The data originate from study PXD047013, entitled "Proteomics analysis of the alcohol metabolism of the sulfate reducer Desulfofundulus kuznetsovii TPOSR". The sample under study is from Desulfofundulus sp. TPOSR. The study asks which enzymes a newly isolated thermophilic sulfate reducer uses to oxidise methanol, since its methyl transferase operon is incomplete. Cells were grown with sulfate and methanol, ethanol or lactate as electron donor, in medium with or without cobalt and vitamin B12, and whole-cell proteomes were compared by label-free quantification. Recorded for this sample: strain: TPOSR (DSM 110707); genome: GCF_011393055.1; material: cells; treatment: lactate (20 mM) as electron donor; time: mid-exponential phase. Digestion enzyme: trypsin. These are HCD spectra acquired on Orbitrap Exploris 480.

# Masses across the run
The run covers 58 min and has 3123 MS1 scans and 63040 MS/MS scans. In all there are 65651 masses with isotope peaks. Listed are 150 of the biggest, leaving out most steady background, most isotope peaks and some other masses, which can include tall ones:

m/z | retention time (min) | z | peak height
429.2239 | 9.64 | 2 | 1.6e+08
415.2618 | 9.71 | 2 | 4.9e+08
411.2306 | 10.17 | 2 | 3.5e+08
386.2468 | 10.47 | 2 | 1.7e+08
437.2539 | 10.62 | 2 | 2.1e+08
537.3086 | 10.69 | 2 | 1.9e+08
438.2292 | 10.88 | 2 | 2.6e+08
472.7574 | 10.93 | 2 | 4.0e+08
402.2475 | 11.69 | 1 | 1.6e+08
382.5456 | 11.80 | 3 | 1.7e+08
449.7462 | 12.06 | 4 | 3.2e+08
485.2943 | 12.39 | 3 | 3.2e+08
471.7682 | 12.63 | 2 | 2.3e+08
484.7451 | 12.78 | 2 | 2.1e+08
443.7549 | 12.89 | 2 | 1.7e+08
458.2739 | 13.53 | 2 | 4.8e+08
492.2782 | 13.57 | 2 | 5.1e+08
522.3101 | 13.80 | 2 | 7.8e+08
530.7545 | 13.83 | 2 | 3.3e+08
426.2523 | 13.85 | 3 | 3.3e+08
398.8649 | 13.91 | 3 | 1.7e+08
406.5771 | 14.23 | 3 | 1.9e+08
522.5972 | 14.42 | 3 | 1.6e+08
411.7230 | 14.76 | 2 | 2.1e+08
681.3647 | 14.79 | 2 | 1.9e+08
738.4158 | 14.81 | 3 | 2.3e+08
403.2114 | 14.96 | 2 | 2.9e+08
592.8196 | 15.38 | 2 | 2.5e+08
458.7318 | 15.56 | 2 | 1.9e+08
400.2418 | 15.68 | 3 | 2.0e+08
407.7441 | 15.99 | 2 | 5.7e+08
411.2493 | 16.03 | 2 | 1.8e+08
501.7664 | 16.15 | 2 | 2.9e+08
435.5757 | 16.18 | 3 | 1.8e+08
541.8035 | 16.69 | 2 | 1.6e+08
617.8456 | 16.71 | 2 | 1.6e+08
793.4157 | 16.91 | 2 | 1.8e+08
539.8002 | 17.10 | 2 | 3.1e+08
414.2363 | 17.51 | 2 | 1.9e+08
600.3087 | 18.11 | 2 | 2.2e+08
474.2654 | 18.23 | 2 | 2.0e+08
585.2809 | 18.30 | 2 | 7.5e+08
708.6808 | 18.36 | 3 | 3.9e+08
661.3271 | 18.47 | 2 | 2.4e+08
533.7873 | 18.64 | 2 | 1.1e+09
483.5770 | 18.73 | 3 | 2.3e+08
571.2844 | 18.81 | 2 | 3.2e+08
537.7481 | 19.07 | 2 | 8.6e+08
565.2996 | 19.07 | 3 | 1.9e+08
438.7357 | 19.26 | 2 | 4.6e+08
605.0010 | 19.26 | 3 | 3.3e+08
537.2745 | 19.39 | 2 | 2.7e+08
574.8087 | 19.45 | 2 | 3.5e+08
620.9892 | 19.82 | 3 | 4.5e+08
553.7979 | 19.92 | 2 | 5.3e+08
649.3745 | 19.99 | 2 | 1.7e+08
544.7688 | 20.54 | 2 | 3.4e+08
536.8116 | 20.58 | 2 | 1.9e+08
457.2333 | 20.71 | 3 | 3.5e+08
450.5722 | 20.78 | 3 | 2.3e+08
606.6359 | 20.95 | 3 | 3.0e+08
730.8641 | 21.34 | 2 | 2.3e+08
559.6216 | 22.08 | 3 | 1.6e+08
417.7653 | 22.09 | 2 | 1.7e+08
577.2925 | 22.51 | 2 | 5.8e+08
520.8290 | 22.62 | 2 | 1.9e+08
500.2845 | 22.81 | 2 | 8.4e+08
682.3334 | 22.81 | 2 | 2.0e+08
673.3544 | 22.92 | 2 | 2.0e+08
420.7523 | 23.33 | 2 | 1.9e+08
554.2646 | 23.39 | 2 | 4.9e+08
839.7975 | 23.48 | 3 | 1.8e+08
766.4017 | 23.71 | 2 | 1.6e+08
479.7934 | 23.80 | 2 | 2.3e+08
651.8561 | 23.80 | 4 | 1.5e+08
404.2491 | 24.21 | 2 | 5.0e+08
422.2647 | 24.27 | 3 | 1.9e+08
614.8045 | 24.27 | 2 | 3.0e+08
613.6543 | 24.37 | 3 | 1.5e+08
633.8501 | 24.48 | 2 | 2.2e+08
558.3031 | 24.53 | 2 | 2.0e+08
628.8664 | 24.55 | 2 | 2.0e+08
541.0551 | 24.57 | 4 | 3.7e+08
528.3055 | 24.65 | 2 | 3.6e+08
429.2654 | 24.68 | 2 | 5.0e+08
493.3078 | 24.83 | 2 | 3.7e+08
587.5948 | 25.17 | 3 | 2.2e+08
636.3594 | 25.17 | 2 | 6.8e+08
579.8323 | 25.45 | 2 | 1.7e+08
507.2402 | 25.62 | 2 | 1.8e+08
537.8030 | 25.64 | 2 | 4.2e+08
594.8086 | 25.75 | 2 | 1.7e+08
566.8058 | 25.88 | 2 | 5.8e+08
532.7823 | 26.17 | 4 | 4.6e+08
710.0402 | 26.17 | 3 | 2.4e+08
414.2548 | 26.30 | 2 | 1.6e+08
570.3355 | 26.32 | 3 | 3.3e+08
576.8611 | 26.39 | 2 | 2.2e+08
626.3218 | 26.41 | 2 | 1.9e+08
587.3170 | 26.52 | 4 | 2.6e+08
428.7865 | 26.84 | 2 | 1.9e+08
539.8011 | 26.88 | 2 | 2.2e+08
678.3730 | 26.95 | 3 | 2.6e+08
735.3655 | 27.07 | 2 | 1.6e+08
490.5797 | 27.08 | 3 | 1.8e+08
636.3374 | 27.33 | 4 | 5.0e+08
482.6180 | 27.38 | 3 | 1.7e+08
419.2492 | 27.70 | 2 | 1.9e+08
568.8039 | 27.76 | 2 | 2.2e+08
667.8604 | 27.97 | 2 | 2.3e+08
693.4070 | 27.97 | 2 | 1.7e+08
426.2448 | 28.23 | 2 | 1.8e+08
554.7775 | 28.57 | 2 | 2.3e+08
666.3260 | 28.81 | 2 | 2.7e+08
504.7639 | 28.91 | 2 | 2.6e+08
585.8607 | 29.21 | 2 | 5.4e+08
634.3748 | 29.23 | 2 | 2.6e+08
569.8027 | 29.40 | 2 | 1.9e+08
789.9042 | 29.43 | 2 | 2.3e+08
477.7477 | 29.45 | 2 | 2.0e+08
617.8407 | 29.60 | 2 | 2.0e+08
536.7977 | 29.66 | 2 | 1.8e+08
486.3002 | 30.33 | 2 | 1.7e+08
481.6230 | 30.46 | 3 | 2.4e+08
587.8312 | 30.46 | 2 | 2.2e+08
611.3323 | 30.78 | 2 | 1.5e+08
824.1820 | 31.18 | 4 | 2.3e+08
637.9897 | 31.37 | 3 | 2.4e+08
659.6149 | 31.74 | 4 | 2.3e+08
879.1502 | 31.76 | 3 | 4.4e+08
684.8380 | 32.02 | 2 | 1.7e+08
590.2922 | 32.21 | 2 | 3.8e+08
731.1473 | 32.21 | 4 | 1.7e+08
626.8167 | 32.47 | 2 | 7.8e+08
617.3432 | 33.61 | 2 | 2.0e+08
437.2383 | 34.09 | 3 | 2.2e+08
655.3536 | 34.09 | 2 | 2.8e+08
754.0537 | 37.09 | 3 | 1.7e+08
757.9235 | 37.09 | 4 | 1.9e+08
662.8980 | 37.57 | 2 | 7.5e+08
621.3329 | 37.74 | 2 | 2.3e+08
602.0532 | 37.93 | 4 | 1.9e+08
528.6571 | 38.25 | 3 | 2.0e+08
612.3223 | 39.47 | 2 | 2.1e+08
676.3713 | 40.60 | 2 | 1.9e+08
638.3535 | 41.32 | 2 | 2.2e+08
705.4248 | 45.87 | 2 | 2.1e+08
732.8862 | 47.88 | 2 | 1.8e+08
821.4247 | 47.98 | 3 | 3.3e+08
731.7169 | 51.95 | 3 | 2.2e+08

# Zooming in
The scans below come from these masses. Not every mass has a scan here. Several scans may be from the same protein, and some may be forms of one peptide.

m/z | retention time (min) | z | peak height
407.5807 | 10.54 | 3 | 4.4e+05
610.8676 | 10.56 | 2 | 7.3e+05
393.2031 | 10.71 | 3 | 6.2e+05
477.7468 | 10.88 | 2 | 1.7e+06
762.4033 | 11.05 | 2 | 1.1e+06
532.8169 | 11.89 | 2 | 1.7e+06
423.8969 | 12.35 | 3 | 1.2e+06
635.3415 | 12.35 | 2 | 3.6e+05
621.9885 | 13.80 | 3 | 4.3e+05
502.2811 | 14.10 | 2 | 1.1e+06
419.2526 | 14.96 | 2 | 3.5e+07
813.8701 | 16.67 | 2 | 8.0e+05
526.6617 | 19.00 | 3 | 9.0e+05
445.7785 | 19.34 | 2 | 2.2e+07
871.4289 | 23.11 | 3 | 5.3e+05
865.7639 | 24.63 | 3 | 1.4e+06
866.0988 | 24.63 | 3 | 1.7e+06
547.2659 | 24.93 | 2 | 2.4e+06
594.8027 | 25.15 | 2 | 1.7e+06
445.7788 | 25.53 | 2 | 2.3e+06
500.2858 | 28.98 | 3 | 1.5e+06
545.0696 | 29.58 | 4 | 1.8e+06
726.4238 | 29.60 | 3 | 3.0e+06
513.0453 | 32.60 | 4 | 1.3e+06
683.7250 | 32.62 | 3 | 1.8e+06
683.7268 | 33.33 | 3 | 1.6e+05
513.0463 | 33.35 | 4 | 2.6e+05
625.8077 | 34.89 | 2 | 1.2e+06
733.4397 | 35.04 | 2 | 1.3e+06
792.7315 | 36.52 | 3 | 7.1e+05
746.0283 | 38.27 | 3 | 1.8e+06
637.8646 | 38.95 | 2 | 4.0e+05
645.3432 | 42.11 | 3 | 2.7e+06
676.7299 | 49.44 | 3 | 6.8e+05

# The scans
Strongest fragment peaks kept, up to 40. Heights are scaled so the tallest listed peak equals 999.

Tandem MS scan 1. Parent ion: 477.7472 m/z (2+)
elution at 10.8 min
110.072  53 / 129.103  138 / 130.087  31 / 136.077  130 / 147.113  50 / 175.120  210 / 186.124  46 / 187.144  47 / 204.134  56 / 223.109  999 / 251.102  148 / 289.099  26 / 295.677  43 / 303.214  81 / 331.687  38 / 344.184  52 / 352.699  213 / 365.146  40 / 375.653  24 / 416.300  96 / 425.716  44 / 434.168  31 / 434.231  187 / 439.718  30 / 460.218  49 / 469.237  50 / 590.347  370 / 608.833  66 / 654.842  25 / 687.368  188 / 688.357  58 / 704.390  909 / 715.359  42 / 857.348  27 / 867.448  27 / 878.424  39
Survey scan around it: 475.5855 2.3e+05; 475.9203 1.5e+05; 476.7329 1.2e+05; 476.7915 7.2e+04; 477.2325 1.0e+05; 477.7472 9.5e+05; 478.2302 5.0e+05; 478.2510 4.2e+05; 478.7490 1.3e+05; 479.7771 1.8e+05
Interpreted peaks: {"136.077": "Imm-Y", "175.120": "y1", "223.109": "a2", "251.102": "b2", "289.099": "int. NC(pam)", "295.677": "y4 2+", "303.214": "y2", "344.184": "y5-NH3 2+", "352.699": "y5 2+", "365.146": "b3", "416.300": "y3", "425.716": "y6-NH3 2+", "434.231": "y6 2+", "469.237": "precursor-NH3 2+", "590.347": "y4", "687.368": "y5-NH3", "704.390": "y5", "867.448": "y6"}
Ranked matches:
- SYNC(pam)LKR: 99%

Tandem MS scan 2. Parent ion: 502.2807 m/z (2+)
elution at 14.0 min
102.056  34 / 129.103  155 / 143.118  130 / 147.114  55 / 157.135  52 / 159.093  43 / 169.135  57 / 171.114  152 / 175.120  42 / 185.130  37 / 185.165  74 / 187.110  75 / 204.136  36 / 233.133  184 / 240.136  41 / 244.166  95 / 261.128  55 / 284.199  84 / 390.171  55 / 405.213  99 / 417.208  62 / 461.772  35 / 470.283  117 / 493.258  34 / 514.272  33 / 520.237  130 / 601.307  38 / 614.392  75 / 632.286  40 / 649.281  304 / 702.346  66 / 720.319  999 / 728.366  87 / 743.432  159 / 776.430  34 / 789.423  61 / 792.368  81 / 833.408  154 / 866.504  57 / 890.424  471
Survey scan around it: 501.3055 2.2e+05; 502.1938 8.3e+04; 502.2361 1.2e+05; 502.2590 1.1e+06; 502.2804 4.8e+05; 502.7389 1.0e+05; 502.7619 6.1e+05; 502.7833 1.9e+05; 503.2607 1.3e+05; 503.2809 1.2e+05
Interpreted peaks: {"102.056": "Imm-E", "129.103": "y1-H2O", "147.114": "y1", "233.133": "a2", "244.166": "y2", "261.128": "b2", "390.171": "b3", "470.283": "precursor-CH4SO 2+", "614.392": "y5", "743.432": "y6"}
Ranked matches:
- M(ox)LEIEKPK: 99%
Probable second peptide in the scan: LGIAEDNSGK [z=2] - b2 171.114, y2 204.136, b3 284.199, y4 405.213, y5 520.237, y6 649.281, y7 720.319, y8 833.408, y9 890.424

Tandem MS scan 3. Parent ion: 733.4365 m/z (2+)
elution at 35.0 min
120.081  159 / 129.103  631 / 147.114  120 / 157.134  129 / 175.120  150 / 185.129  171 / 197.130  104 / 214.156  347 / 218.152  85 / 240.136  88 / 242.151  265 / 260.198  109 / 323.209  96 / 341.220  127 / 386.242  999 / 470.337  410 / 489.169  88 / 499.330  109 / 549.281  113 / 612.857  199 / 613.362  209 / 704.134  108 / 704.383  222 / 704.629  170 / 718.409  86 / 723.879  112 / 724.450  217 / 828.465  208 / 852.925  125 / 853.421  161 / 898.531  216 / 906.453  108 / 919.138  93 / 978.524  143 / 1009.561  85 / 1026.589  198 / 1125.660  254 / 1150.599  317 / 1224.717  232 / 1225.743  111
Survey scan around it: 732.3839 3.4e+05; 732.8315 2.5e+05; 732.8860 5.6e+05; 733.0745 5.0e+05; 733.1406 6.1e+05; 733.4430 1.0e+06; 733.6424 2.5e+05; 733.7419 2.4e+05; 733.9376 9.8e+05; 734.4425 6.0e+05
Interpreted peaks: {"129.103": "y1-H2O", "147.114": "y1", "214.156": "a2", "242.151": "b2", "260.198": "y2", "323.209": "b3-H2O", "341.220": "b3", "470.337": "y4", "898.531": "y8", "978.524": "b9-H2O", "1009.561": "y9-NH3", "1026.589": "y9", "1125.660": "y10", "1224.717": "y11"}
Ranked matches:
- QIVVQDEALPLLK: 99%

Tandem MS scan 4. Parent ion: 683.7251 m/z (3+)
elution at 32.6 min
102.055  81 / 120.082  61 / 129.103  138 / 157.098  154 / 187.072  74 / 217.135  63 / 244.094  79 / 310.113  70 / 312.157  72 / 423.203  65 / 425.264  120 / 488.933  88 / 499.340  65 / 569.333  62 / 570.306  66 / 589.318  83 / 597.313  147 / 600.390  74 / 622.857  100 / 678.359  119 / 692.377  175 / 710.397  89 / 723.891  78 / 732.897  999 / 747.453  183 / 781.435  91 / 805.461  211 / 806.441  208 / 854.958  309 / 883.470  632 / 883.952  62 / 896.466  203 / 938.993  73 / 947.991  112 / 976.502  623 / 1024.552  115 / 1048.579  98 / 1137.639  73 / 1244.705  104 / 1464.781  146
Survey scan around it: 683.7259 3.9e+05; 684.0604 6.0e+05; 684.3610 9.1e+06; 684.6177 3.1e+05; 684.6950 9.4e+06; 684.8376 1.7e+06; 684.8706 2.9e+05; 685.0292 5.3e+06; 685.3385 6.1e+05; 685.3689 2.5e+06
Interpreted peaks: {"120.082": "Imm-F", "129.103": "y1-H2O", "310.113": "b3", "423.203": "b4", "499.340": "y4", "600.390": "y5", "622.857": "y11 2+", "692.377": "b7", "747.453": "y6", "805.461": "b8", "1048.579": "y9", "1244.705": "y11"}
Ranked matches:
- GDHIIGVIPVDSVFTPVRK: 90%

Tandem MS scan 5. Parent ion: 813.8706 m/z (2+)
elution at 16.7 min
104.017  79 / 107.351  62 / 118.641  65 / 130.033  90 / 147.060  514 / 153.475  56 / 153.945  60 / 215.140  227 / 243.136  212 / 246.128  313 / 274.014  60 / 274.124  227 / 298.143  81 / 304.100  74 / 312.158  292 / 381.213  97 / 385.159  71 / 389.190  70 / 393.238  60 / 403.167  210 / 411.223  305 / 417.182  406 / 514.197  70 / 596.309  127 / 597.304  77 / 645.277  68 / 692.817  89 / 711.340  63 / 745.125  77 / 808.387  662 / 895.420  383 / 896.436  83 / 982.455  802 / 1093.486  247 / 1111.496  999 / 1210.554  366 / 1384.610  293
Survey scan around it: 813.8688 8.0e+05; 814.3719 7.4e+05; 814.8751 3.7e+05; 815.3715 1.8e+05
Interpreted peaks: {"215.140": "a2", "243.136": "b2", "246.128": "int. C(pam)V-CO", "274.124": "int. C(pam)V", "304.100": "int. EC(pam)", "381.213": "y3", "385.159": "int. EC(pam)V-H2O", "389.190": "a3", "403.167": "int. EC(pam)V", "417.182": "b3", "596.309": "y5", "692.817": "y12 2+", "711.340": "y6", "808.387": "y7", "895.420": "y8", "982.455": "y9", "1093.486": "y10-H2O", "1111.496": "y10", "1210.554": "y11", "1384.610": "y12"}
Ranked matches:
- IEC(pam)VESSPDNTYAK: 99%

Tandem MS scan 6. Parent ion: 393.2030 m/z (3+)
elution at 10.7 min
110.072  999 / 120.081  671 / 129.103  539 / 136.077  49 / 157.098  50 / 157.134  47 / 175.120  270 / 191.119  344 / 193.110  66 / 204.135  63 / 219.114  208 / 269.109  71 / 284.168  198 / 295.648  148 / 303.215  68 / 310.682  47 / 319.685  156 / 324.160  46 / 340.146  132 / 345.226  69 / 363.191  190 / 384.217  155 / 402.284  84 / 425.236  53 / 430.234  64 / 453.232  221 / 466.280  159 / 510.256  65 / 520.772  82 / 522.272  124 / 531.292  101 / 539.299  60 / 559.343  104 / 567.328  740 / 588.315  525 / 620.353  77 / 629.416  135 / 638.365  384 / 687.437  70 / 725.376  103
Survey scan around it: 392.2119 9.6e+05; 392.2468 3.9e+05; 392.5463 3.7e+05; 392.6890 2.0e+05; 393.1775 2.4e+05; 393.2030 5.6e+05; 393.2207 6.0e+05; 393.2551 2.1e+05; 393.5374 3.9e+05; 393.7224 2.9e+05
Interpreted peaks: {"110.072": "Imm-H", "175.120": "y1", "269.109": "b2", "295.648": "b5 2+", "324.160": "b6 2+", "340.146": "b3", "345.226": "y3", "363.191": "y7 2+", "425.236": "a4", "453.232": "b4", "520.772": "y10 2+", "531.292": "y5", "588.315": "y6", "725.376": "y7"}
Ranked matches:
- HMAIHGGEVAR: 99%

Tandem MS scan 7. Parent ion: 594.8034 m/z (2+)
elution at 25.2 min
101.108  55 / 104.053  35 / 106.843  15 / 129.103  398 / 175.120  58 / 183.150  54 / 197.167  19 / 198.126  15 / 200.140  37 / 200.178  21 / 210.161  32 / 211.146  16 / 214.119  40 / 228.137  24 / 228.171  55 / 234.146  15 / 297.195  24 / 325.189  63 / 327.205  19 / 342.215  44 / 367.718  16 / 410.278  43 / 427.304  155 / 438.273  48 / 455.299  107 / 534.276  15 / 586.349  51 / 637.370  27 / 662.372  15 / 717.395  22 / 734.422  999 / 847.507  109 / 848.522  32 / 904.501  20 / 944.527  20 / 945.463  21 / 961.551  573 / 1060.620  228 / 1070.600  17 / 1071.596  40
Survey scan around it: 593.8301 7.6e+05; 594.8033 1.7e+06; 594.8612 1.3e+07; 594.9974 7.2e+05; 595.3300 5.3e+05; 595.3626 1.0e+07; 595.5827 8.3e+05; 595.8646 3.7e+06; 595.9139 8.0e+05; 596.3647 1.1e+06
Interpreted peaks: {"101.108": "Imm-K", "104.053": "Imm-M", "129.103": "y1-H2O", "234.146": "y2", "662.372": "y6", "904.501": "y8"}
Ranked matches:
- M(ox)HLEDVTISK: 90%
Probable second peptide in the scan: KVNIPSYLVR [z=2] - y1 175.120, b2 228.171, b3 342.215, b4 455.299, y5 637.370, y6 734.422, y7 847.507, y8 961.551, y9 1060.620

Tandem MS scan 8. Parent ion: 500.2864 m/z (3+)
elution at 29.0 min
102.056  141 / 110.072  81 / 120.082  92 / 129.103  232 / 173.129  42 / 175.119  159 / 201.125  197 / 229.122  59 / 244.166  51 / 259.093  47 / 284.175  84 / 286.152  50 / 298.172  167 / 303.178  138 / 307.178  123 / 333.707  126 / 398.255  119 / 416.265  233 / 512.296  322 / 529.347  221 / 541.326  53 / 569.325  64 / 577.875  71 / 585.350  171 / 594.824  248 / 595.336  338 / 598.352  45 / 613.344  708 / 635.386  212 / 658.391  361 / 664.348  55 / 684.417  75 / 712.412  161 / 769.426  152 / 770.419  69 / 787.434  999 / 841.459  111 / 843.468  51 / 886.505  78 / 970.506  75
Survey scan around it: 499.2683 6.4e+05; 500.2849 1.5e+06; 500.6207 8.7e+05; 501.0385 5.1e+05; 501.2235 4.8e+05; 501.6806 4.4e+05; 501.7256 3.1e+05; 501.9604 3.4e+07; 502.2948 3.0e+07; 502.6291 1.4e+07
Interpreted peaks: {"102.056": "Imm-E", "173.129": "int. TV-CO", "175.119": "y1", "201.125": "int. TV", "229.122": "int. VE", "259.093": "int. EE", "286.152": "y2-NH3", "298.172": "b6-H2O 2+", "303.178": "y2", "307.178": "b6 2+", "398.255": "b4", "416.265": "y3", "512.296": "b5", "529.347": "y4", "585.350": "a6", "595.336": "b6-H2O", "613.344": "b6", "658.391": "y5", "684.417": "a7", "712.412": "b7", "769.426": "y6-H2O", "770.419": "y6-NH3", "787.434": "y6", "841.459": "b8", "886.505": "y7", "970.506": "b9"}
Ranked matches:
- RAGINTVEELIQR: 99%

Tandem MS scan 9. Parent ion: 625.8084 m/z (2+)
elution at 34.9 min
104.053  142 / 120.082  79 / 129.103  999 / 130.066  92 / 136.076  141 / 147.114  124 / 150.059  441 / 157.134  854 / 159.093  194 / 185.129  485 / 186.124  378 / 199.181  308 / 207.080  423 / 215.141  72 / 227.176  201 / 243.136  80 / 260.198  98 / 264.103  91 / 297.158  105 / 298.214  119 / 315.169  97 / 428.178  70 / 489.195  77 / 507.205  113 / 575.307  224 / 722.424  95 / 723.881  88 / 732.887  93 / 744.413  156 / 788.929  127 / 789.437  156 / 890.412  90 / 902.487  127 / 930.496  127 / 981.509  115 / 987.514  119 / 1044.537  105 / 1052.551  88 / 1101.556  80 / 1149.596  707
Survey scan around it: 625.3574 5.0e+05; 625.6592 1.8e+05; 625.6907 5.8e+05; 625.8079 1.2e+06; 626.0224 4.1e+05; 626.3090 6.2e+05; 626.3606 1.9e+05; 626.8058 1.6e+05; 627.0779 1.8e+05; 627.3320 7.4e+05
Interpreted peaks: {"104.053": "Imm-M", "150.059": "y1", "159.093": "Imm-W", "207.080": "y2", "264.103": "y3", "315.169": "int. SIGG", "507.205": "y5", "744.413": "b8", "930.496": "b9", "987.514": "b10", "1044.537": "b11", "1101.556": "b12"}
Ranked matches:
- KLSIGGGMWGGGM: 90%

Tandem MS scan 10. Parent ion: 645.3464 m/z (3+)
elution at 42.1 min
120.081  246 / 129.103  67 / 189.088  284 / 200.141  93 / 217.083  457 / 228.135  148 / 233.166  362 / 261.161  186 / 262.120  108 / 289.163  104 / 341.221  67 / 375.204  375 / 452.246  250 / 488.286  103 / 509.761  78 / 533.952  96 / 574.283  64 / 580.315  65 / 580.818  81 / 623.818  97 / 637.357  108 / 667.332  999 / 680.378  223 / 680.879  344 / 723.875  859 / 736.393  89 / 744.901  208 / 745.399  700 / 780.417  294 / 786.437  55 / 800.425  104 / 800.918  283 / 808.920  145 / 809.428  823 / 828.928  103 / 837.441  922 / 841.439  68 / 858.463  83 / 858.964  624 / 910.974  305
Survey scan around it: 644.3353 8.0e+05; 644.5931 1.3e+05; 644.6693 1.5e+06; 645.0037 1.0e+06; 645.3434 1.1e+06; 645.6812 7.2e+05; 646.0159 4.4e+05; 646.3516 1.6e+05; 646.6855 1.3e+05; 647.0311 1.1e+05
Interpreted peaks: {"120.081": "Imm-F", "200.141": "int. NL-CO", "228.135": "int. NL", "233.166": "a2", "261.161": "b2", "262.120": "int. FN", "289.163": "y2", "341.221": "int. NLI", "375.204": "b3", "452.246": "y7 2+", "488.286": "b4", "509.761": "y8 2+", "574.283": "y9 2+", "623.818": "y10 2+", "667.332": "y11 2+", "723.875": "y12 2+", "780.417": "y13 2+", "828.928": "y14-NH3 2+", "837.441": "y14 2+", "910.974": "y15 2+"}
Ranked matches:
- IFNLISVEDVMVRENR: 99%

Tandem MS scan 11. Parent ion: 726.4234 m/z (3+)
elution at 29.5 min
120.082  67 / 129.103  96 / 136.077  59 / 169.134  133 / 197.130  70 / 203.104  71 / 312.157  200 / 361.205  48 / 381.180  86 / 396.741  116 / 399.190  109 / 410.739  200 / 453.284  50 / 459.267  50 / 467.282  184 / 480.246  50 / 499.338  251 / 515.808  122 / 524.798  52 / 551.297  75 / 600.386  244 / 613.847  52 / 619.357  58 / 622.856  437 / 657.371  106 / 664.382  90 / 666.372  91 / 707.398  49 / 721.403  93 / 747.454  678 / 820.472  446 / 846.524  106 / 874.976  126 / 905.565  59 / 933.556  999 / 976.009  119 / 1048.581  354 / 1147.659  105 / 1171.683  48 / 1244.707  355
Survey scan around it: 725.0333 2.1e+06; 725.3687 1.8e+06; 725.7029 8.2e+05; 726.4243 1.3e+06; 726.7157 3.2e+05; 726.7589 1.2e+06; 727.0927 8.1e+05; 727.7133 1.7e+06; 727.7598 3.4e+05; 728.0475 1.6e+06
Relative to scan 4, this peptide measures about 128.09 Da heavier. Recurring here: that scan's y4, y5, y6 and y9. Moved by the same mass: that scan's b4 to 551.297 (b5 here), b7 to 820.472 (b8 here), b8 to 933.556 (b9 here).
Interpreted peaks: {"120.082": "Imm-F", "129.103": "y1-H2O", "169.134": "int. PV-CO", "197.130": "int. PV", "312.157": "int. PVD", "361.205": "b7 2+", "399.190": "int. PVDS", "410.739": "b8 2+", "467.282": "b9 2+", "499.338": "y4", "515.808": "b10 2+", "524.798": "y9 2+", "551.297": "b5", "600.386": "y5", "613.847": "b12-H2O 2+", "622.856": "b12 2+", "657.371": "b13-H2O 2+", "664.382": "b6", "666.372": "b13 2+", "707.398": "b14-NH3 2+", "721.403": "b7", "747.454": "y6", "820.472": "b8", "846.524": "y7", "905.565": "a9", "933.556": "b9", "1048.581": "y9", "1147.659": "y10", "1244.707": "b12"}
Ranked matches:
- KGDHIIGVIPVDSVFTPVRK: 99%

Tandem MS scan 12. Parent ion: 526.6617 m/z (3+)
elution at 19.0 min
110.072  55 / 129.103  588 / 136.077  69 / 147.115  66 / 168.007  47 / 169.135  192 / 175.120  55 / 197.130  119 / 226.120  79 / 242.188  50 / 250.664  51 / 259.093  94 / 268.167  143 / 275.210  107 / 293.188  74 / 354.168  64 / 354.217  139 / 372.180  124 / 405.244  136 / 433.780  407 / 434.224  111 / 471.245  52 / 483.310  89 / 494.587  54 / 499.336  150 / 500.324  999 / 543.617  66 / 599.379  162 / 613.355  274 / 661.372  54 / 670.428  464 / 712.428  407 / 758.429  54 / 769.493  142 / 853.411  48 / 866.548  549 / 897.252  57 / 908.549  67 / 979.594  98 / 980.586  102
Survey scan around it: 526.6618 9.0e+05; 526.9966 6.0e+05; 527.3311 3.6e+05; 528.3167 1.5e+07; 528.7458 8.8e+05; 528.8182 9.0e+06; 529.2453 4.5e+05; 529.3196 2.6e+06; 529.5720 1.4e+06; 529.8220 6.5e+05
Interpreted peaks: {"129.103": "y1-H2O", "147.115": "y1", "169.135": "int. VP-CO", "197.130": "int. VP", "226.120": "int. PQ", "242.188": "b2", "250.664": "y4 2+", "259.093": "int. EE", "268.167": "int. PVA", "275.210": "y2", "354.168": "int. EEI-H2O", "354.217": "int. PQK", "372.180": "int. EEI", "405.244": "b7 2+", "433.780": "y8 2+", "471.245": "int. EEIV", "483.310": "y9 2+", "500.324": "y4", "613.355": "b5", "670.428": "y6", "712.428": "b6", "769.493": "y7", "866.548": "y8", "908.549": "b8", "979.594": "b9"}
Ranked matches:
- LKEEIVPVAVPQKK: 99%

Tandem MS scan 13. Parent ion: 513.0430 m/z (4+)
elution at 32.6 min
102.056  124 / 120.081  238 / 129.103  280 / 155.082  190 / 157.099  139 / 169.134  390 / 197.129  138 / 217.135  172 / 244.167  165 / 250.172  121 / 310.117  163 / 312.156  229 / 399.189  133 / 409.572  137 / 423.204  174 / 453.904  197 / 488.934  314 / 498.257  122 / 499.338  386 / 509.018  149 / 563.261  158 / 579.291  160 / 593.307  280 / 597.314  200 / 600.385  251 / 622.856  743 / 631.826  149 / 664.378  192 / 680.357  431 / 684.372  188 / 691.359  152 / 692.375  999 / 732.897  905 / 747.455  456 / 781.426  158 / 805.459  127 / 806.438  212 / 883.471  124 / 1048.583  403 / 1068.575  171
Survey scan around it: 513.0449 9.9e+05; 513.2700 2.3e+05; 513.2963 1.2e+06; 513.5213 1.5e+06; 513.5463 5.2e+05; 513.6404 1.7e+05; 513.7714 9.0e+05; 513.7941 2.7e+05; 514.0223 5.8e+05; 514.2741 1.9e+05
Same neutral mass as scan 4, in a different charge state and at about the same time. Recurring here: that scan's b4, b7, b8, y4, y5, y6, y9 and y11 2+.
Interpreted peaks: {"120.081": "Imm-F", "129.103": "y1-H2O", "157.099": "int. GV", "169.134": "int. PV-CO", "197.129": "int. PV", "250.172": "y4 2+", "310.117": "b3", "312.156": "int. PVD", "399.189": "int. PVDS", "423.204": "b4", "498.257": "int. PVDSV", "499.338": "y4", "593.307": "b6", "600.385": "y5", "622.856": "y11 2+", "664.378": "a7", "692.375": "b7", "747.455": "y6", "805.459": "b8", "1048.583": "y9"}
Ranked matches:
- GDHIIGVIPVDSVFTPVRK: 90%

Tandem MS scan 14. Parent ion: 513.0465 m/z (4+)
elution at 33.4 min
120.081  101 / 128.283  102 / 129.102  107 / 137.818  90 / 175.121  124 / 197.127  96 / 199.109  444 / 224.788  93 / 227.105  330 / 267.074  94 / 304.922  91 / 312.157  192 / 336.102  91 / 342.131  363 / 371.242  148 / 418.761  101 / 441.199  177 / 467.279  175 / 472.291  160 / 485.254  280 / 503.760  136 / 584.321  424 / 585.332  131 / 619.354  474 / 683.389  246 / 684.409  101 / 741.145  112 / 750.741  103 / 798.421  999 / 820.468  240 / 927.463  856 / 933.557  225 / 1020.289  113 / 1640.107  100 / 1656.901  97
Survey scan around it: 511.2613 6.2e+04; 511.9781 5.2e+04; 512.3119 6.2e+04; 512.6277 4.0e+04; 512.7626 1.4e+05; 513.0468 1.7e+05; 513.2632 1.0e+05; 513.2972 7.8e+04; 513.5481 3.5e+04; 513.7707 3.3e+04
Compared with scan 11, this peptide measures about 128.09 Da lighter. Shared peaks include that scan's b8, b9 and b9 2+. Shifted by that mass: that scan's y4 to 371.242 (y3 here), y5 to 472.291 (y4 here), y6 to 619.354 (y5 here).
Interpreted peaks: {"120.081": "Imm-F", "175.121": "y1", "312.157": "int. PVD", "371.242": "y3", "467.279": "b9 2+", "472.291": "y4", "619.354": "y5", "820.468": "b8", "933.557": "b9"}
Ranked matches:
- KGDHIIGVIPVDSVFTPVR: 90%

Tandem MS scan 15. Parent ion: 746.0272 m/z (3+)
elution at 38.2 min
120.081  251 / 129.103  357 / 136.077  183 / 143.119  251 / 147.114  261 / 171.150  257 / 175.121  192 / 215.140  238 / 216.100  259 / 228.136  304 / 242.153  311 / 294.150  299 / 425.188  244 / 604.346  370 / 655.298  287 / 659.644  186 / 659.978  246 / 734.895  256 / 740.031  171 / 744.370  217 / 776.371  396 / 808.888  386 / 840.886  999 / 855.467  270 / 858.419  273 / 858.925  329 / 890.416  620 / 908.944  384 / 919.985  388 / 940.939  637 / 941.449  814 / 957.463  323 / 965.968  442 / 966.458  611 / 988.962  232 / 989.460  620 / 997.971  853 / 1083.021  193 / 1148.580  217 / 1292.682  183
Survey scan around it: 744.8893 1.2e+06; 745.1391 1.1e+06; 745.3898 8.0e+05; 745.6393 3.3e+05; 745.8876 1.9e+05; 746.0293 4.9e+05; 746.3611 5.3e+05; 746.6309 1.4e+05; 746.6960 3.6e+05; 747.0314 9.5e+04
Interpreted peaks: {"129.103": "y1-H2O", "147.114": "y1", "216.100": "int. NT", "228.136": "int. IN", "242.153": "b3", "294.150": "y2", "425.188": "y3", "655.298": "y10 2+", "740.031": "precursor-H2O 3+", "744.370": "y12-CH4SO 2+", "776.371": "y12 2+", "808.888": "y13-CH4SO 2+", "840.886": "y13 2+", "858.419": "y14-CH4SO 2+", "858.925": "y14-CH4SO 2+ iso1", "890.416": "y14 2+", "908.944": "y15-CH4SO 2+", "940.939": "y15 2+", "941.449": "y15 2+ iso1", "965.968": "y16-CH4SO 2+", "988.962": "y16-H2O 2+", "989.460": "y16-NH3 2+", "997.971": "y16 2+", "1083.021": "y18 2+"}
Ranked matches:
- AGINTVEELIQRNEEDMM(ox)K: 95%
- AGINTVEELIQRNEEDM(ox)MK: 5%

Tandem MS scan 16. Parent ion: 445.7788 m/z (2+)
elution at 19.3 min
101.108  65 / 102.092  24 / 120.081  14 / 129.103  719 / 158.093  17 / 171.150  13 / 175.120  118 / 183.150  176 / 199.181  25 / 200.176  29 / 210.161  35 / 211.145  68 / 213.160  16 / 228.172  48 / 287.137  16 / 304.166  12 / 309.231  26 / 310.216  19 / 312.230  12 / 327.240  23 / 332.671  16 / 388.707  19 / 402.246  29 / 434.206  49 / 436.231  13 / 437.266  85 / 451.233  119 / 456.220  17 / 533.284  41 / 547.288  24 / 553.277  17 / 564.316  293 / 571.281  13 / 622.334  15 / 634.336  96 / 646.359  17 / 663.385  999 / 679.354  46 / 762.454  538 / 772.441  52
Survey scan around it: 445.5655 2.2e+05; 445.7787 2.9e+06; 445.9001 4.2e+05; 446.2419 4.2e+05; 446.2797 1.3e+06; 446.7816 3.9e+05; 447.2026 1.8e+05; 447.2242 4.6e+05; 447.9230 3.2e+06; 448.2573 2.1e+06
Interpreted peaks: {"101.108": "a1", "120.081": "Imm-F", "158.093": "y1-NH3", "175.120": "y1", "200.176": "a2", "210.161": "b2-H2O", "211.145": "b2-NH3", "213.160": "int. VL", "228.172": "b2", "287.137": "y2-NH3", "304.166": "y2", "309.231": "b3-H2O", "310.216": "b3-NH3", "312.230": "int. VVL", "327.240": "b3", "434.206": "y3-NH3", "437.266": "precursor-NH3 2+", "451.233": "y3", "547.288": "y4-NH3", "564.316": "y4", "646.359": "y5-NH3", "663.385": "y5", "762.454": "y6"}
Ranked matches:
- KVVLFER: 99%

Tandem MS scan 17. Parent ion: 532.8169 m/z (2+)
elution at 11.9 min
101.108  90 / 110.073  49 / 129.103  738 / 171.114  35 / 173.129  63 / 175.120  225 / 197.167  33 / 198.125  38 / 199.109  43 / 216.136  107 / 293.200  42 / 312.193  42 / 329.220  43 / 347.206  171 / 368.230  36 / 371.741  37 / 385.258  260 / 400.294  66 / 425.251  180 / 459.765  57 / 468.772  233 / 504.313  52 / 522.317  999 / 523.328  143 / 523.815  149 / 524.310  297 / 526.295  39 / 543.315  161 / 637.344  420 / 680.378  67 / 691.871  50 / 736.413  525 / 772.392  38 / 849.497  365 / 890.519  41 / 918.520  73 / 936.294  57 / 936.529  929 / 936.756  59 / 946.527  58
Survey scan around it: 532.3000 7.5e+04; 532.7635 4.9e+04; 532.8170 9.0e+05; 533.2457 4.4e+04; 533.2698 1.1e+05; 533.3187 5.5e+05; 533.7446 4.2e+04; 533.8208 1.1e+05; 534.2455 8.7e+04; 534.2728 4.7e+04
Interpreted peaks: {"101.108": "a1", "110.073": "Imm-H", "175.120": "y1", "198.125": "b2-H2O", "199.109": "b2-NH3", "216.136": "b2", "312.193": "b3-NH3", "329.220": "b3", "368.230": "y3-NH3", "385.258": "y3", "425.251": "y7 2+", "459.765": "y8-H2O 2+", "468.772": "y8 2+", "522.317": "y4", "523.815": "precursor-H2O 2+", "526.295": "b5-NH3", "543.315": "b5", "637.344": "y5", "680.378": "b6", "736.413": "y6", "849.497": "y7", "890.519": "b8", "918.520": "y8-H2O", "936.529": "y8"}
Ranked matches:
- KSIVDHPLR: 99%

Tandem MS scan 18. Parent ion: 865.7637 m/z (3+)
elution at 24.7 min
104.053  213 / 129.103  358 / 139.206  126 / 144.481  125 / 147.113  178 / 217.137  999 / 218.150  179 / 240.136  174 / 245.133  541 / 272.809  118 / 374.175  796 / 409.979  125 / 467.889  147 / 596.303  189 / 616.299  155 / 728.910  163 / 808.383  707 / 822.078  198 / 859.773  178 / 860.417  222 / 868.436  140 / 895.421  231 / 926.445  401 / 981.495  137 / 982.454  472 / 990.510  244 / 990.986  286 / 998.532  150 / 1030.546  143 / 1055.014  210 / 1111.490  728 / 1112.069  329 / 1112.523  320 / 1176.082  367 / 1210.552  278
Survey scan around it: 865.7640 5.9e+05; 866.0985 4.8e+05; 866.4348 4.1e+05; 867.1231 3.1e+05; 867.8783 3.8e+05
Against scan 5, the neutral mass is about 968.54 Da heavier. Shared peaks include that scan's y5, y7, y8, y9, y10 and y11.
Interpreted peaks: {"104.053": "Imm-M", "129.103": "y1-H2O", "147.113": "y1", "217.137": "a2", "218.150": "y2", "245.133": "b2", "374.175": "b3", "596.303": "y5", "616.299": "b5", "808.383": "y7", "822.078": "y21 3+", "859.773": "precursor-H2O 3+", "895.421": "y8", "926.445": "y16 2+", "981.495": "y17-H2O 2+", "982.454": "y9", "990.510": "y17 2+", "1055.014": "y18 2+", "1111.490": "y10", "1176.082": "y20 2+", "1210.552": "y11"}
Ranked matches:
- MLEIEKPKIEC(pam)VESSPDNTYAK: 99%

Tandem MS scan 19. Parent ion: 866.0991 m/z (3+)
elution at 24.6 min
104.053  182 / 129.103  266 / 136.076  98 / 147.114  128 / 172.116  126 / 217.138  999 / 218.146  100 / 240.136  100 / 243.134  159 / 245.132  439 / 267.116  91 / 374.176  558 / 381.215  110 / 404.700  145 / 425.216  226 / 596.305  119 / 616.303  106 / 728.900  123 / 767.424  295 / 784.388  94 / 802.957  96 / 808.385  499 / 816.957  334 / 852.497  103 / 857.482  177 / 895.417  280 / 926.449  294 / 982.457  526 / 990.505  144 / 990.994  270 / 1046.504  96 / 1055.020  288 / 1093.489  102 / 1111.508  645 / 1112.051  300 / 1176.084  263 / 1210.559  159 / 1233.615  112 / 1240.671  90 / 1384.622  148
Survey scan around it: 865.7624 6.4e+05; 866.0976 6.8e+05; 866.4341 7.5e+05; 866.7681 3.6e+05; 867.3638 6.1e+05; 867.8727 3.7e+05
Interpreted peaks: {"104.053": "Imm-M", "129.103": "y1-H2O", "136.076": "Imm-Y", "147.114": "y1", "217.138": "a2", "218.146": "y2", "243.134": "int. LE", "245.132": "b2", "374.176": "b3", "381.215": "y3", "404.700": "y7 2+", "596.305": "y5", "616.303": "b5", "784.388": "y20 3+", "808.385": "y7", "895.417": "y8", "926.449": "y16 2+", "982.457": "y9", "990.505": "y17 2+", "1046.504": "y18-NH3 2+", "1055.020": "y18 2+", "1093.489": "y10-H2O", "1111.508": "y10", "1176.084": "y20 2+", "1210.559": "y11", "1384.622": "y12"}
Ranked matches:
- MLEIEKPKIEC(pam)VESSPDNTYAK isolated at M+1: 99%

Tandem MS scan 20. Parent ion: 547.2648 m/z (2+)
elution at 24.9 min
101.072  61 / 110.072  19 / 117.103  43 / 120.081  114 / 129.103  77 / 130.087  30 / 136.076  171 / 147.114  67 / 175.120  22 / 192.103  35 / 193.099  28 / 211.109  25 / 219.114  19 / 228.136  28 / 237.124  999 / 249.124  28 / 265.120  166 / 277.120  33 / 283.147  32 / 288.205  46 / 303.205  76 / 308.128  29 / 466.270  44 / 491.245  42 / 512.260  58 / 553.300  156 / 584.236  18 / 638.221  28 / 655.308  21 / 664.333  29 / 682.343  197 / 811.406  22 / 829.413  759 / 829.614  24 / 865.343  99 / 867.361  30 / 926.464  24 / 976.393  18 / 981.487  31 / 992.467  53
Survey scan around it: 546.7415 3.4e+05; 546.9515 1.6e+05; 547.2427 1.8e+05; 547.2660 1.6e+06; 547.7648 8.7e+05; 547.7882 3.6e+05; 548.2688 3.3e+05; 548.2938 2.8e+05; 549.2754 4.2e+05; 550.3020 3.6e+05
Interpreted peaks: nothing assigned
Ranked matches: none found

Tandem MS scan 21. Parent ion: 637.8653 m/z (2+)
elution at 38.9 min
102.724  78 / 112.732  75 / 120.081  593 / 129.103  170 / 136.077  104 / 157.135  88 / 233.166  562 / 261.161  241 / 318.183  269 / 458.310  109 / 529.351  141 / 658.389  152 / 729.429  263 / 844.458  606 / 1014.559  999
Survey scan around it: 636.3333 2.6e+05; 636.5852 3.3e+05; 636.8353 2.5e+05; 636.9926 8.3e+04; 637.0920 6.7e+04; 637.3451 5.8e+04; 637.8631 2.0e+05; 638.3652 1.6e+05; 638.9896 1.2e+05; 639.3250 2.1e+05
Interpreted peaks: {"120.081": "Imm-F", "233.166": "a2", "261.161": "b2", "318.183": "b3", "458.310": "y4", "529.351": "y5", "658.389": "y6", "729.429": "y7", "844.458": "y8", "1014.559": "y10"}
Ranked matches:
- FLGLDAEALVAR: 99%

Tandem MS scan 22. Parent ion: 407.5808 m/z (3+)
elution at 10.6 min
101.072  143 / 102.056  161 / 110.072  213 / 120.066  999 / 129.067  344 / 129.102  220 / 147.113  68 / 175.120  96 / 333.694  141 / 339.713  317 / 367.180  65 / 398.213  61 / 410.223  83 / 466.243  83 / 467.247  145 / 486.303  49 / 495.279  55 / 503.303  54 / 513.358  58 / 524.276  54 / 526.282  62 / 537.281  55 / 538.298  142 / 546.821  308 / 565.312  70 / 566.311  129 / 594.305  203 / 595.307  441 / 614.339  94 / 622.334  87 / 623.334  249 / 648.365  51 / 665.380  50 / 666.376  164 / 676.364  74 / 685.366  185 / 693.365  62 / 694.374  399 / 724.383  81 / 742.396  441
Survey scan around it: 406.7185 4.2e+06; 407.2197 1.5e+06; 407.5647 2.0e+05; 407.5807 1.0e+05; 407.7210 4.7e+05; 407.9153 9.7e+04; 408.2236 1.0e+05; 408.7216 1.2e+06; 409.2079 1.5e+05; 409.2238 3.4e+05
Relative to scan 17, the neutral mass is about 156.10 Da heavier. Shared peaks include that scan's y1. Shifted by that mass, divided by the ion's charge: that scan's y7 2+ to 503.303 (y8 2+ here), y8 2+ to 546.821 (y9 2+ here).
Interpreted peaks: {"110.072": "Imm-H", "175.120": "y1", "339.713": "y5 2+", "503.303": "y8 2+", "526.282": "b5-NH3", "538.298": "y9-NH3 2+", "546.821": "y9 2+"}
Ranked matches:
- KSIVDHPLRR: 90%

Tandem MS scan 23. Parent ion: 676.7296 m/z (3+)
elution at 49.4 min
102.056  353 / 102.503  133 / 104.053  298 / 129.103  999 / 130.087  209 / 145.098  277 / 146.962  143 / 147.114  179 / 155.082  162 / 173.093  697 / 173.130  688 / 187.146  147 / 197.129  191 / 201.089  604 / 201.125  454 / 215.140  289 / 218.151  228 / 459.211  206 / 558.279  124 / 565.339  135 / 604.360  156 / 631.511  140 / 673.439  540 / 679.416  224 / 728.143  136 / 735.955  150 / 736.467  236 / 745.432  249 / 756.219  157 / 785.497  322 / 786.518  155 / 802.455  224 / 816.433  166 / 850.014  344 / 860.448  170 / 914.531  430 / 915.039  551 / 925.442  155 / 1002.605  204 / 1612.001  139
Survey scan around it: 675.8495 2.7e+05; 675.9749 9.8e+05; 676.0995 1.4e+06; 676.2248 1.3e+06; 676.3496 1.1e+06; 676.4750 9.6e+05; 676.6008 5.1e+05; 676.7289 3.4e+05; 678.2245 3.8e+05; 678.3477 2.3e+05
Interpreted peaks: {"102.056": "Imm-E", "129.103": "y1-H2O", "130.087": "y1-NH3", "147.114": "y1", "173.130": "a2", "201.125": "b2", "459.211": "b4", "558.279": "b5", "673.439": "y6", "679.416": "y12 2+", "735.955": "y13 2+", "785.497": "y14 2+", "786.518": "y7", "850.014": "y15 2+", "914.531": "y16 2+", "915.039": "y16 2+ iso1", "1002.605": "y9"}
Ranked matches:
- SLEEVINKLSELGLSLRK: 99%

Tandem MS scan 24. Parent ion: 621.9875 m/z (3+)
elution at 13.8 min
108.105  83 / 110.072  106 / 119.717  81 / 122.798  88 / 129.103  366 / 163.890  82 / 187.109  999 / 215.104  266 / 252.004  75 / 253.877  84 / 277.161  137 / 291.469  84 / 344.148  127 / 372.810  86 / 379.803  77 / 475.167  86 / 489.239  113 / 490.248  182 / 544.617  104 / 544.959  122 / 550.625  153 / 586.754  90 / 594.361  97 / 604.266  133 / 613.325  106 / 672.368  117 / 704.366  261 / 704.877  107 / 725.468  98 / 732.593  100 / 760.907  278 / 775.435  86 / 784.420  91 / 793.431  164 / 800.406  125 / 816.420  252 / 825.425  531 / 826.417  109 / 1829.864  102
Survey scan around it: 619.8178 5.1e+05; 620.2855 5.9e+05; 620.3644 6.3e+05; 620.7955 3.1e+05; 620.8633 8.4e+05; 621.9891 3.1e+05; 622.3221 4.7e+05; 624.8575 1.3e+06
Interpreted peaks: {"129.103": "y1-H2O", "187.109": "a2", "215.104": "b2", "344.148": "b3", "489.239": "int. VEIM(ox)", "550.625": "y13 3+", "604.266": "b5", "672.368": "y11-CH4SO 2+", "704.366": "y11 2+", "760.907": "y12 2+", "775.435": "y6", "793.431": "y13-CH4SO 2+", "816.420": "y13-H2O 2+", "825.425": "y13 2+"}
Ranked matches:
- DVEIM(ox)VEKEEEKKNK: 90%

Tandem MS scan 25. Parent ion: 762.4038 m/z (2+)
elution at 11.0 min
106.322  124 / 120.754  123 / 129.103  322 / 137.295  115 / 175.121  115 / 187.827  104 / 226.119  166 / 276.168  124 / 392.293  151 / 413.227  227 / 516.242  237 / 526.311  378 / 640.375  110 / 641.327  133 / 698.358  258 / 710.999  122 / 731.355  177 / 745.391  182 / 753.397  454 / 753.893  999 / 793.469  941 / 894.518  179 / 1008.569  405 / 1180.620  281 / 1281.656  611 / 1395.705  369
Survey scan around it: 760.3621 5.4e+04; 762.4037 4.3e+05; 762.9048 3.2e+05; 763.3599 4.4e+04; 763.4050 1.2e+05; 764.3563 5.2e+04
Interpreted peaks: {"175.121": "y1", "226.119": "b2-NH3", "276.168": "y2", "413.227": "y3", "516.242": "b5", "526.311": "y4", "641.327": "y12 2+", "698.358": "y13 2+", "753.397": "precursor-H2O 2+", "753.893": "precursor-NH3 2+", "793.469": "y7", "894.518": "y8", "1008.569": "y9", "1180.620": "y11", "1281.656": "y12", "1395.705": "y13"}
Ranked matches:
- KNTGDNTPAVIHTR: 99%

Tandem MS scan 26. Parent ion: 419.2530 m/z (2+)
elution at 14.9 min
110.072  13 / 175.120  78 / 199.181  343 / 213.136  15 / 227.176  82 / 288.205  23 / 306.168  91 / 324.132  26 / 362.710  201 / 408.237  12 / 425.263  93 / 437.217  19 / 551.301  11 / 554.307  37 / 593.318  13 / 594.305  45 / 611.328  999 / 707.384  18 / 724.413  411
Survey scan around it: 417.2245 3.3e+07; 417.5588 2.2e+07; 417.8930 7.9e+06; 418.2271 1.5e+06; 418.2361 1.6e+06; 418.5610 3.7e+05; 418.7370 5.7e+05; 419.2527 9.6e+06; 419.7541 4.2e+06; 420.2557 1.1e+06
Interpreted peaks: {"110.072": "Imm-H", "175.120": "y1", "199.181": "a2", "227.176": "b2", "288.205": "y2", "306.168": "y5 2+", "324.132": "int. GEH", "362.710": "y6 2+", "408.237": "y3-NH3", "425.263": "y3", "437.217": "int. LGEH", "554.307": "y4", "593.318": "y5-H2O", "594.305": "y5-NH3", "611.328": "y5", "707.384": "y6-NH3", "724.413": "y6"}
Ranked matches:
- ILGEHLR: 99%

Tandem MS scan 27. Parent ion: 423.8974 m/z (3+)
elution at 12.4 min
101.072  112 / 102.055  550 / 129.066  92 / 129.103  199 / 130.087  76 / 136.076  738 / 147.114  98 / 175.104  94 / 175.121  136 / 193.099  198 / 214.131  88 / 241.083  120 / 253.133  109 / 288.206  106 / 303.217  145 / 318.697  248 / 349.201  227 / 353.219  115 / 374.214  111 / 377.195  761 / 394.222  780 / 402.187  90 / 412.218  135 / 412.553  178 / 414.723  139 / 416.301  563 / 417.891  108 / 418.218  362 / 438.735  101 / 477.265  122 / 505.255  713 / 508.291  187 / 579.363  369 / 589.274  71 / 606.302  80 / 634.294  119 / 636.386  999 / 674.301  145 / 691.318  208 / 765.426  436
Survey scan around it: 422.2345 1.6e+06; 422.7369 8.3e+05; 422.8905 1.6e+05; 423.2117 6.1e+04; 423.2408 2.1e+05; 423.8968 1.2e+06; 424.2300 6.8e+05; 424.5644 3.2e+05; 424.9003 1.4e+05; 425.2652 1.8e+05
Interpreted peaks: {"101.072": "Imm-Q", "102.055": "Imm-E", "129.103": "y1-H2O", "130.087": "y1-NH3", "136.076": "Imm-Y", "147.114": "y1", "214.131": "b2", "253.133": "b4 2+", "303.217": "y2", "318.697": "y5 2+", "349.201": "a3", "374.214": "y6-H2O 2+", "377.195": "b3", "416.301": "y3", "417.891": "precursor-H2O 3+", "418.218": "precursor-NH3 3+", "438.735": "y7-NH3 2+", "505.255": "b4", "579.363": "y4", "606.302": "a5", "634.294": "b5", "636.386": "y5", "674.301": "b6-NH3", "691.318": "b6", "765.426": "y6"}
Ranked matches:
- RGYQEGYLRK: 99%

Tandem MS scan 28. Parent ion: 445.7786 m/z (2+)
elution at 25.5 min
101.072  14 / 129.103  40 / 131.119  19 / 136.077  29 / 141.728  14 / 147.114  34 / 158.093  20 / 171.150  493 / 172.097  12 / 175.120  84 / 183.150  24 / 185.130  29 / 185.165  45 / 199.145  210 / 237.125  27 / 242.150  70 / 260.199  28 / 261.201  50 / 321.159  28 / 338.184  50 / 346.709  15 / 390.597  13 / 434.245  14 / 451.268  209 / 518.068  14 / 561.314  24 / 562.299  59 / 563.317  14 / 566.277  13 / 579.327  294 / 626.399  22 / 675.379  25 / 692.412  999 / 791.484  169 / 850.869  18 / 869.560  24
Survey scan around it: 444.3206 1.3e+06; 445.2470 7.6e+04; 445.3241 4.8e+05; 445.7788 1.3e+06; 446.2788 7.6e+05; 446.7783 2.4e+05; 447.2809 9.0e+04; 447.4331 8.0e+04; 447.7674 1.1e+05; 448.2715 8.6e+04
Interpreted peaks: {"129.103": "y1-H2O", "147.114": "y1", "171.150": "a2", "199.145": "b2", "346.709": "y5 2+", "561.314": "y4-H2O", "562.299": "y4-NH3", "579.327": "y4", "675.379": "y5-NH3", "692.412": "y5", "791.484": "y6"}
Ranked matches:
- VVLFERK: 95%

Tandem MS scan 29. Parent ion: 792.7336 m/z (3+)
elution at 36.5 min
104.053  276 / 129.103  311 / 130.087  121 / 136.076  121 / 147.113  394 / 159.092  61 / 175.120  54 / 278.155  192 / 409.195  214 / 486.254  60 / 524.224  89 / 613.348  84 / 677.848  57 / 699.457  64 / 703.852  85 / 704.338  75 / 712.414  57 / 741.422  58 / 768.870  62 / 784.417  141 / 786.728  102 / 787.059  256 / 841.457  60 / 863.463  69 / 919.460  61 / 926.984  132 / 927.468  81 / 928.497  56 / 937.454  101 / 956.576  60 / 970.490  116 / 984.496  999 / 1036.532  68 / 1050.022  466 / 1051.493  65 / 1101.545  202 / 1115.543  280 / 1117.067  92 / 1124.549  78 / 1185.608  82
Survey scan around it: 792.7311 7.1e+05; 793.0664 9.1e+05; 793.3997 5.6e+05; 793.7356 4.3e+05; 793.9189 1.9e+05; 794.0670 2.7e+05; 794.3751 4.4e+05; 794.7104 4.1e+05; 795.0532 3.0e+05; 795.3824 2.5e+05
Compared with scan 8, the neutral mass is about 877.34 Da heavier. Recurring here: scan 8's b6, b7, b8 and b9.
Interpreted peaks: {"104.053": "Imm-M", "129.103": "y1-H2O", "130.087": "y1-NH3", "147.113": "y1", "278.155": "y2", "409.195": "y3", "524.224": "y4", "613.348": "b6", "703.852": "y11 2+", "712.414": "b7", "786.728": "precursor-H2O 3+", "787.059": "precursor-NH3 3+", "841.457": "b8", "926.984": "b16 2+", "970.490": "b9", "984.496": "b17 2+", "1050.022": "b18 2+", "1101.545": "y19-H2O 2+", "1115.543": "b19 2+"}
Ranked matches:
- RAGINTVEELIQRNEEDMMK: 90%

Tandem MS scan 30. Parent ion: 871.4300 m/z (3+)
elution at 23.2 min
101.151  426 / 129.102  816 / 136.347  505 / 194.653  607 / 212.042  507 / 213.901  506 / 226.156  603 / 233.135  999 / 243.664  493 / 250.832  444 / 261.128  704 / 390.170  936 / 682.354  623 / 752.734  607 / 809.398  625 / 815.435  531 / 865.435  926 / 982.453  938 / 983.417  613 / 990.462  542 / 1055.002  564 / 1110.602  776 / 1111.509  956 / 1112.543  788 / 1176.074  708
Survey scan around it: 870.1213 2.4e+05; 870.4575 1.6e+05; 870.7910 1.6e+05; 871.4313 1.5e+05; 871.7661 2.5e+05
Interpreted peaks: {"129.102": "y1-H2O", "233.135": "a2", "261.128": "b2", "390.170": "b3", "982.453": "y9", "1055.002": "y18 2+", "1111.509": "y10", "1176.074": "y20 2+"}
Ranked matches:
- M(ox)LEIEKPKIEC(pam)VESSPDNTYAK isolated at M+1: 60%
- something else: 40%

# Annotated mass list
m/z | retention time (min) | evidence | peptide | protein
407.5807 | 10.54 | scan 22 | KSIVDHPLRR | Fumarate hydratase subunit alpha (A0A1M6BKT2)
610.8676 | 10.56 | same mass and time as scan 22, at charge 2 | KSIVDHPLRR | Fumarate hydratase subunit alpha (A0A1M6BKT2)
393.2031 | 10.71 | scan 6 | HMAIHGGEVAR | acetyl-CoA C-acetyltransferase (A0A1M6LK81)
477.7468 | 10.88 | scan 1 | SYNC(pam)LKR | rpoA
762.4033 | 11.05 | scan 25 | KNTGDNTPAVIHTR | Fumarate hydratase subunit alpha (A0A1M6BKT2)
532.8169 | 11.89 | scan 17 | KSIVDHPLR | Fumarate hydratase subunit alpha (A0A1M6BKT2)
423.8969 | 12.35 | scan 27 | RGYQEGYLRK | Fumarate hydratase subunit alpha (A0A1M6BKT2)
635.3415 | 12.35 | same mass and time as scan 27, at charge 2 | RGYQEGYLRK | Fumarate hydratase subunit alpha (A0A1M6BKT2)
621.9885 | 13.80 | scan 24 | DVEIM(ox)VEKEEEKKNK | rpoA
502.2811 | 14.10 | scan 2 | M(ox)LEIEKPK | rpoA
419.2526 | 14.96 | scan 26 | ILGEHLR | rpoA
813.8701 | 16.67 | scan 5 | IEC(pam)VESSPDNTYAK | rpoA
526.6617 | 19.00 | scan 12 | LKEEIVPVAVPQKK | acetyl-CoA C-acetyltransferase (A0A1M6LK81)
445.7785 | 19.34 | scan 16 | KVVLFER | thi4
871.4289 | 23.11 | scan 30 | M(ox)LEIEKPKIEC(pam)VESSPDNTYAK isolated at M+1 (uncertain) | rpoA, if the peptide is right
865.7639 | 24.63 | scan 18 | MLEIEKPKIEC(pam)VESSPDNTYAK | rpoA
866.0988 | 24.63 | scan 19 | MLEIEKPKIEC(pam)VESSPDNTYAK isolated at M+1 | rpoA
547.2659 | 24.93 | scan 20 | unknown | -
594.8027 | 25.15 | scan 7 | M(ox)HLEDVTISK | thi4
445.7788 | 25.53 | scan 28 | VVLFERK | thi4
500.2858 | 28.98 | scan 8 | RAGINTVEELIQR | rpoA
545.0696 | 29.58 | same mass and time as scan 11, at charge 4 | KGDHIIGVIPVDSVFTPVRK | rpoA
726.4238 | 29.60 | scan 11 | KGDHIIGVIPVDSVFTPVRK | rpoA
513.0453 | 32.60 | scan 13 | GDHIIGVIPVDSVFTPVRK | rpoA
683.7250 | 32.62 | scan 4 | GDHIIGVIPVDSVFTPVRK | rpoA
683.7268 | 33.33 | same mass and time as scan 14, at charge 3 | KGDHIIGVIPVDSVFTPVR | rpoA
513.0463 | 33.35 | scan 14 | KGDHIIGVIPVDSVFTPVR | rpoA
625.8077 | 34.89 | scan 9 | KLSIGGGMWGGGM | thi4
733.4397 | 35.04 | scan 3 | QIVVQDEALPLLK | thi4
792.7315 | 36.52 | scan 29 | RAGINTVEELIQRNEEDMMK | rpoA
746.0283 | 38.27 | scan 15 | AGINTVEELIQRNEEDMM(ox)K (site uncertain) | rpoA
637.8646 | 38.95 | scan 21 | FLGLDAEALVAR | Cytoskeleton protein RodZ-like C-terminal domain-containing protein (A0A1M6B7U5)
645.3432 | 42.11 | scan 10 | IFNLISVEDVMVRENR | thi4
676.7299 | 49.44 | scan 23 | SLEEVINKLSELGLSLRK | rpoA

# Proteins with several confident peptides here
- Scans 1, 2, 4, 5, 8, 11, 13, 14, 15, 18, 19, 23, 24, 26 and 29: 13 peptides of DNA-directed RNA polymerase subunit alpha (rpoA, A0A1M6GAI9, Desulfofundulus thermosubterraneus). These scans cover residues 1-22, 156-175, 216-222, 233-247, 262-287 and 295-312 of its 315 residues. Scan 30 may belong here too.
- Scans 3, 7, 9, 10, 16 and 28: 6 peptides of Thiamine thiazole synthase (thi4, A0A1M6K7G9, Desulfofundulus thermosubterraneus). These scans cover residues 1-10, 50-69, 73-85 and 121-136 of its 257 residues.
- Scans 6 and 12: 2 peptides of acetyl-CoA C-acetyltransferase (SAMN02745219_03168, A0A1M6LK81, Desulfofundulus thermosubterraneus). These scans cover residues 155-165 and 194-207 of its 282 residues.
- Scans 17, 22, 25 and 27: 4 peptides of Fumarate hydratase subunit alpha (SAMN02745219_00424, A0A1M6BKT2, Desulfofundulus thermosubterraneus). These scans cover residues 99-131 of its 280 residues.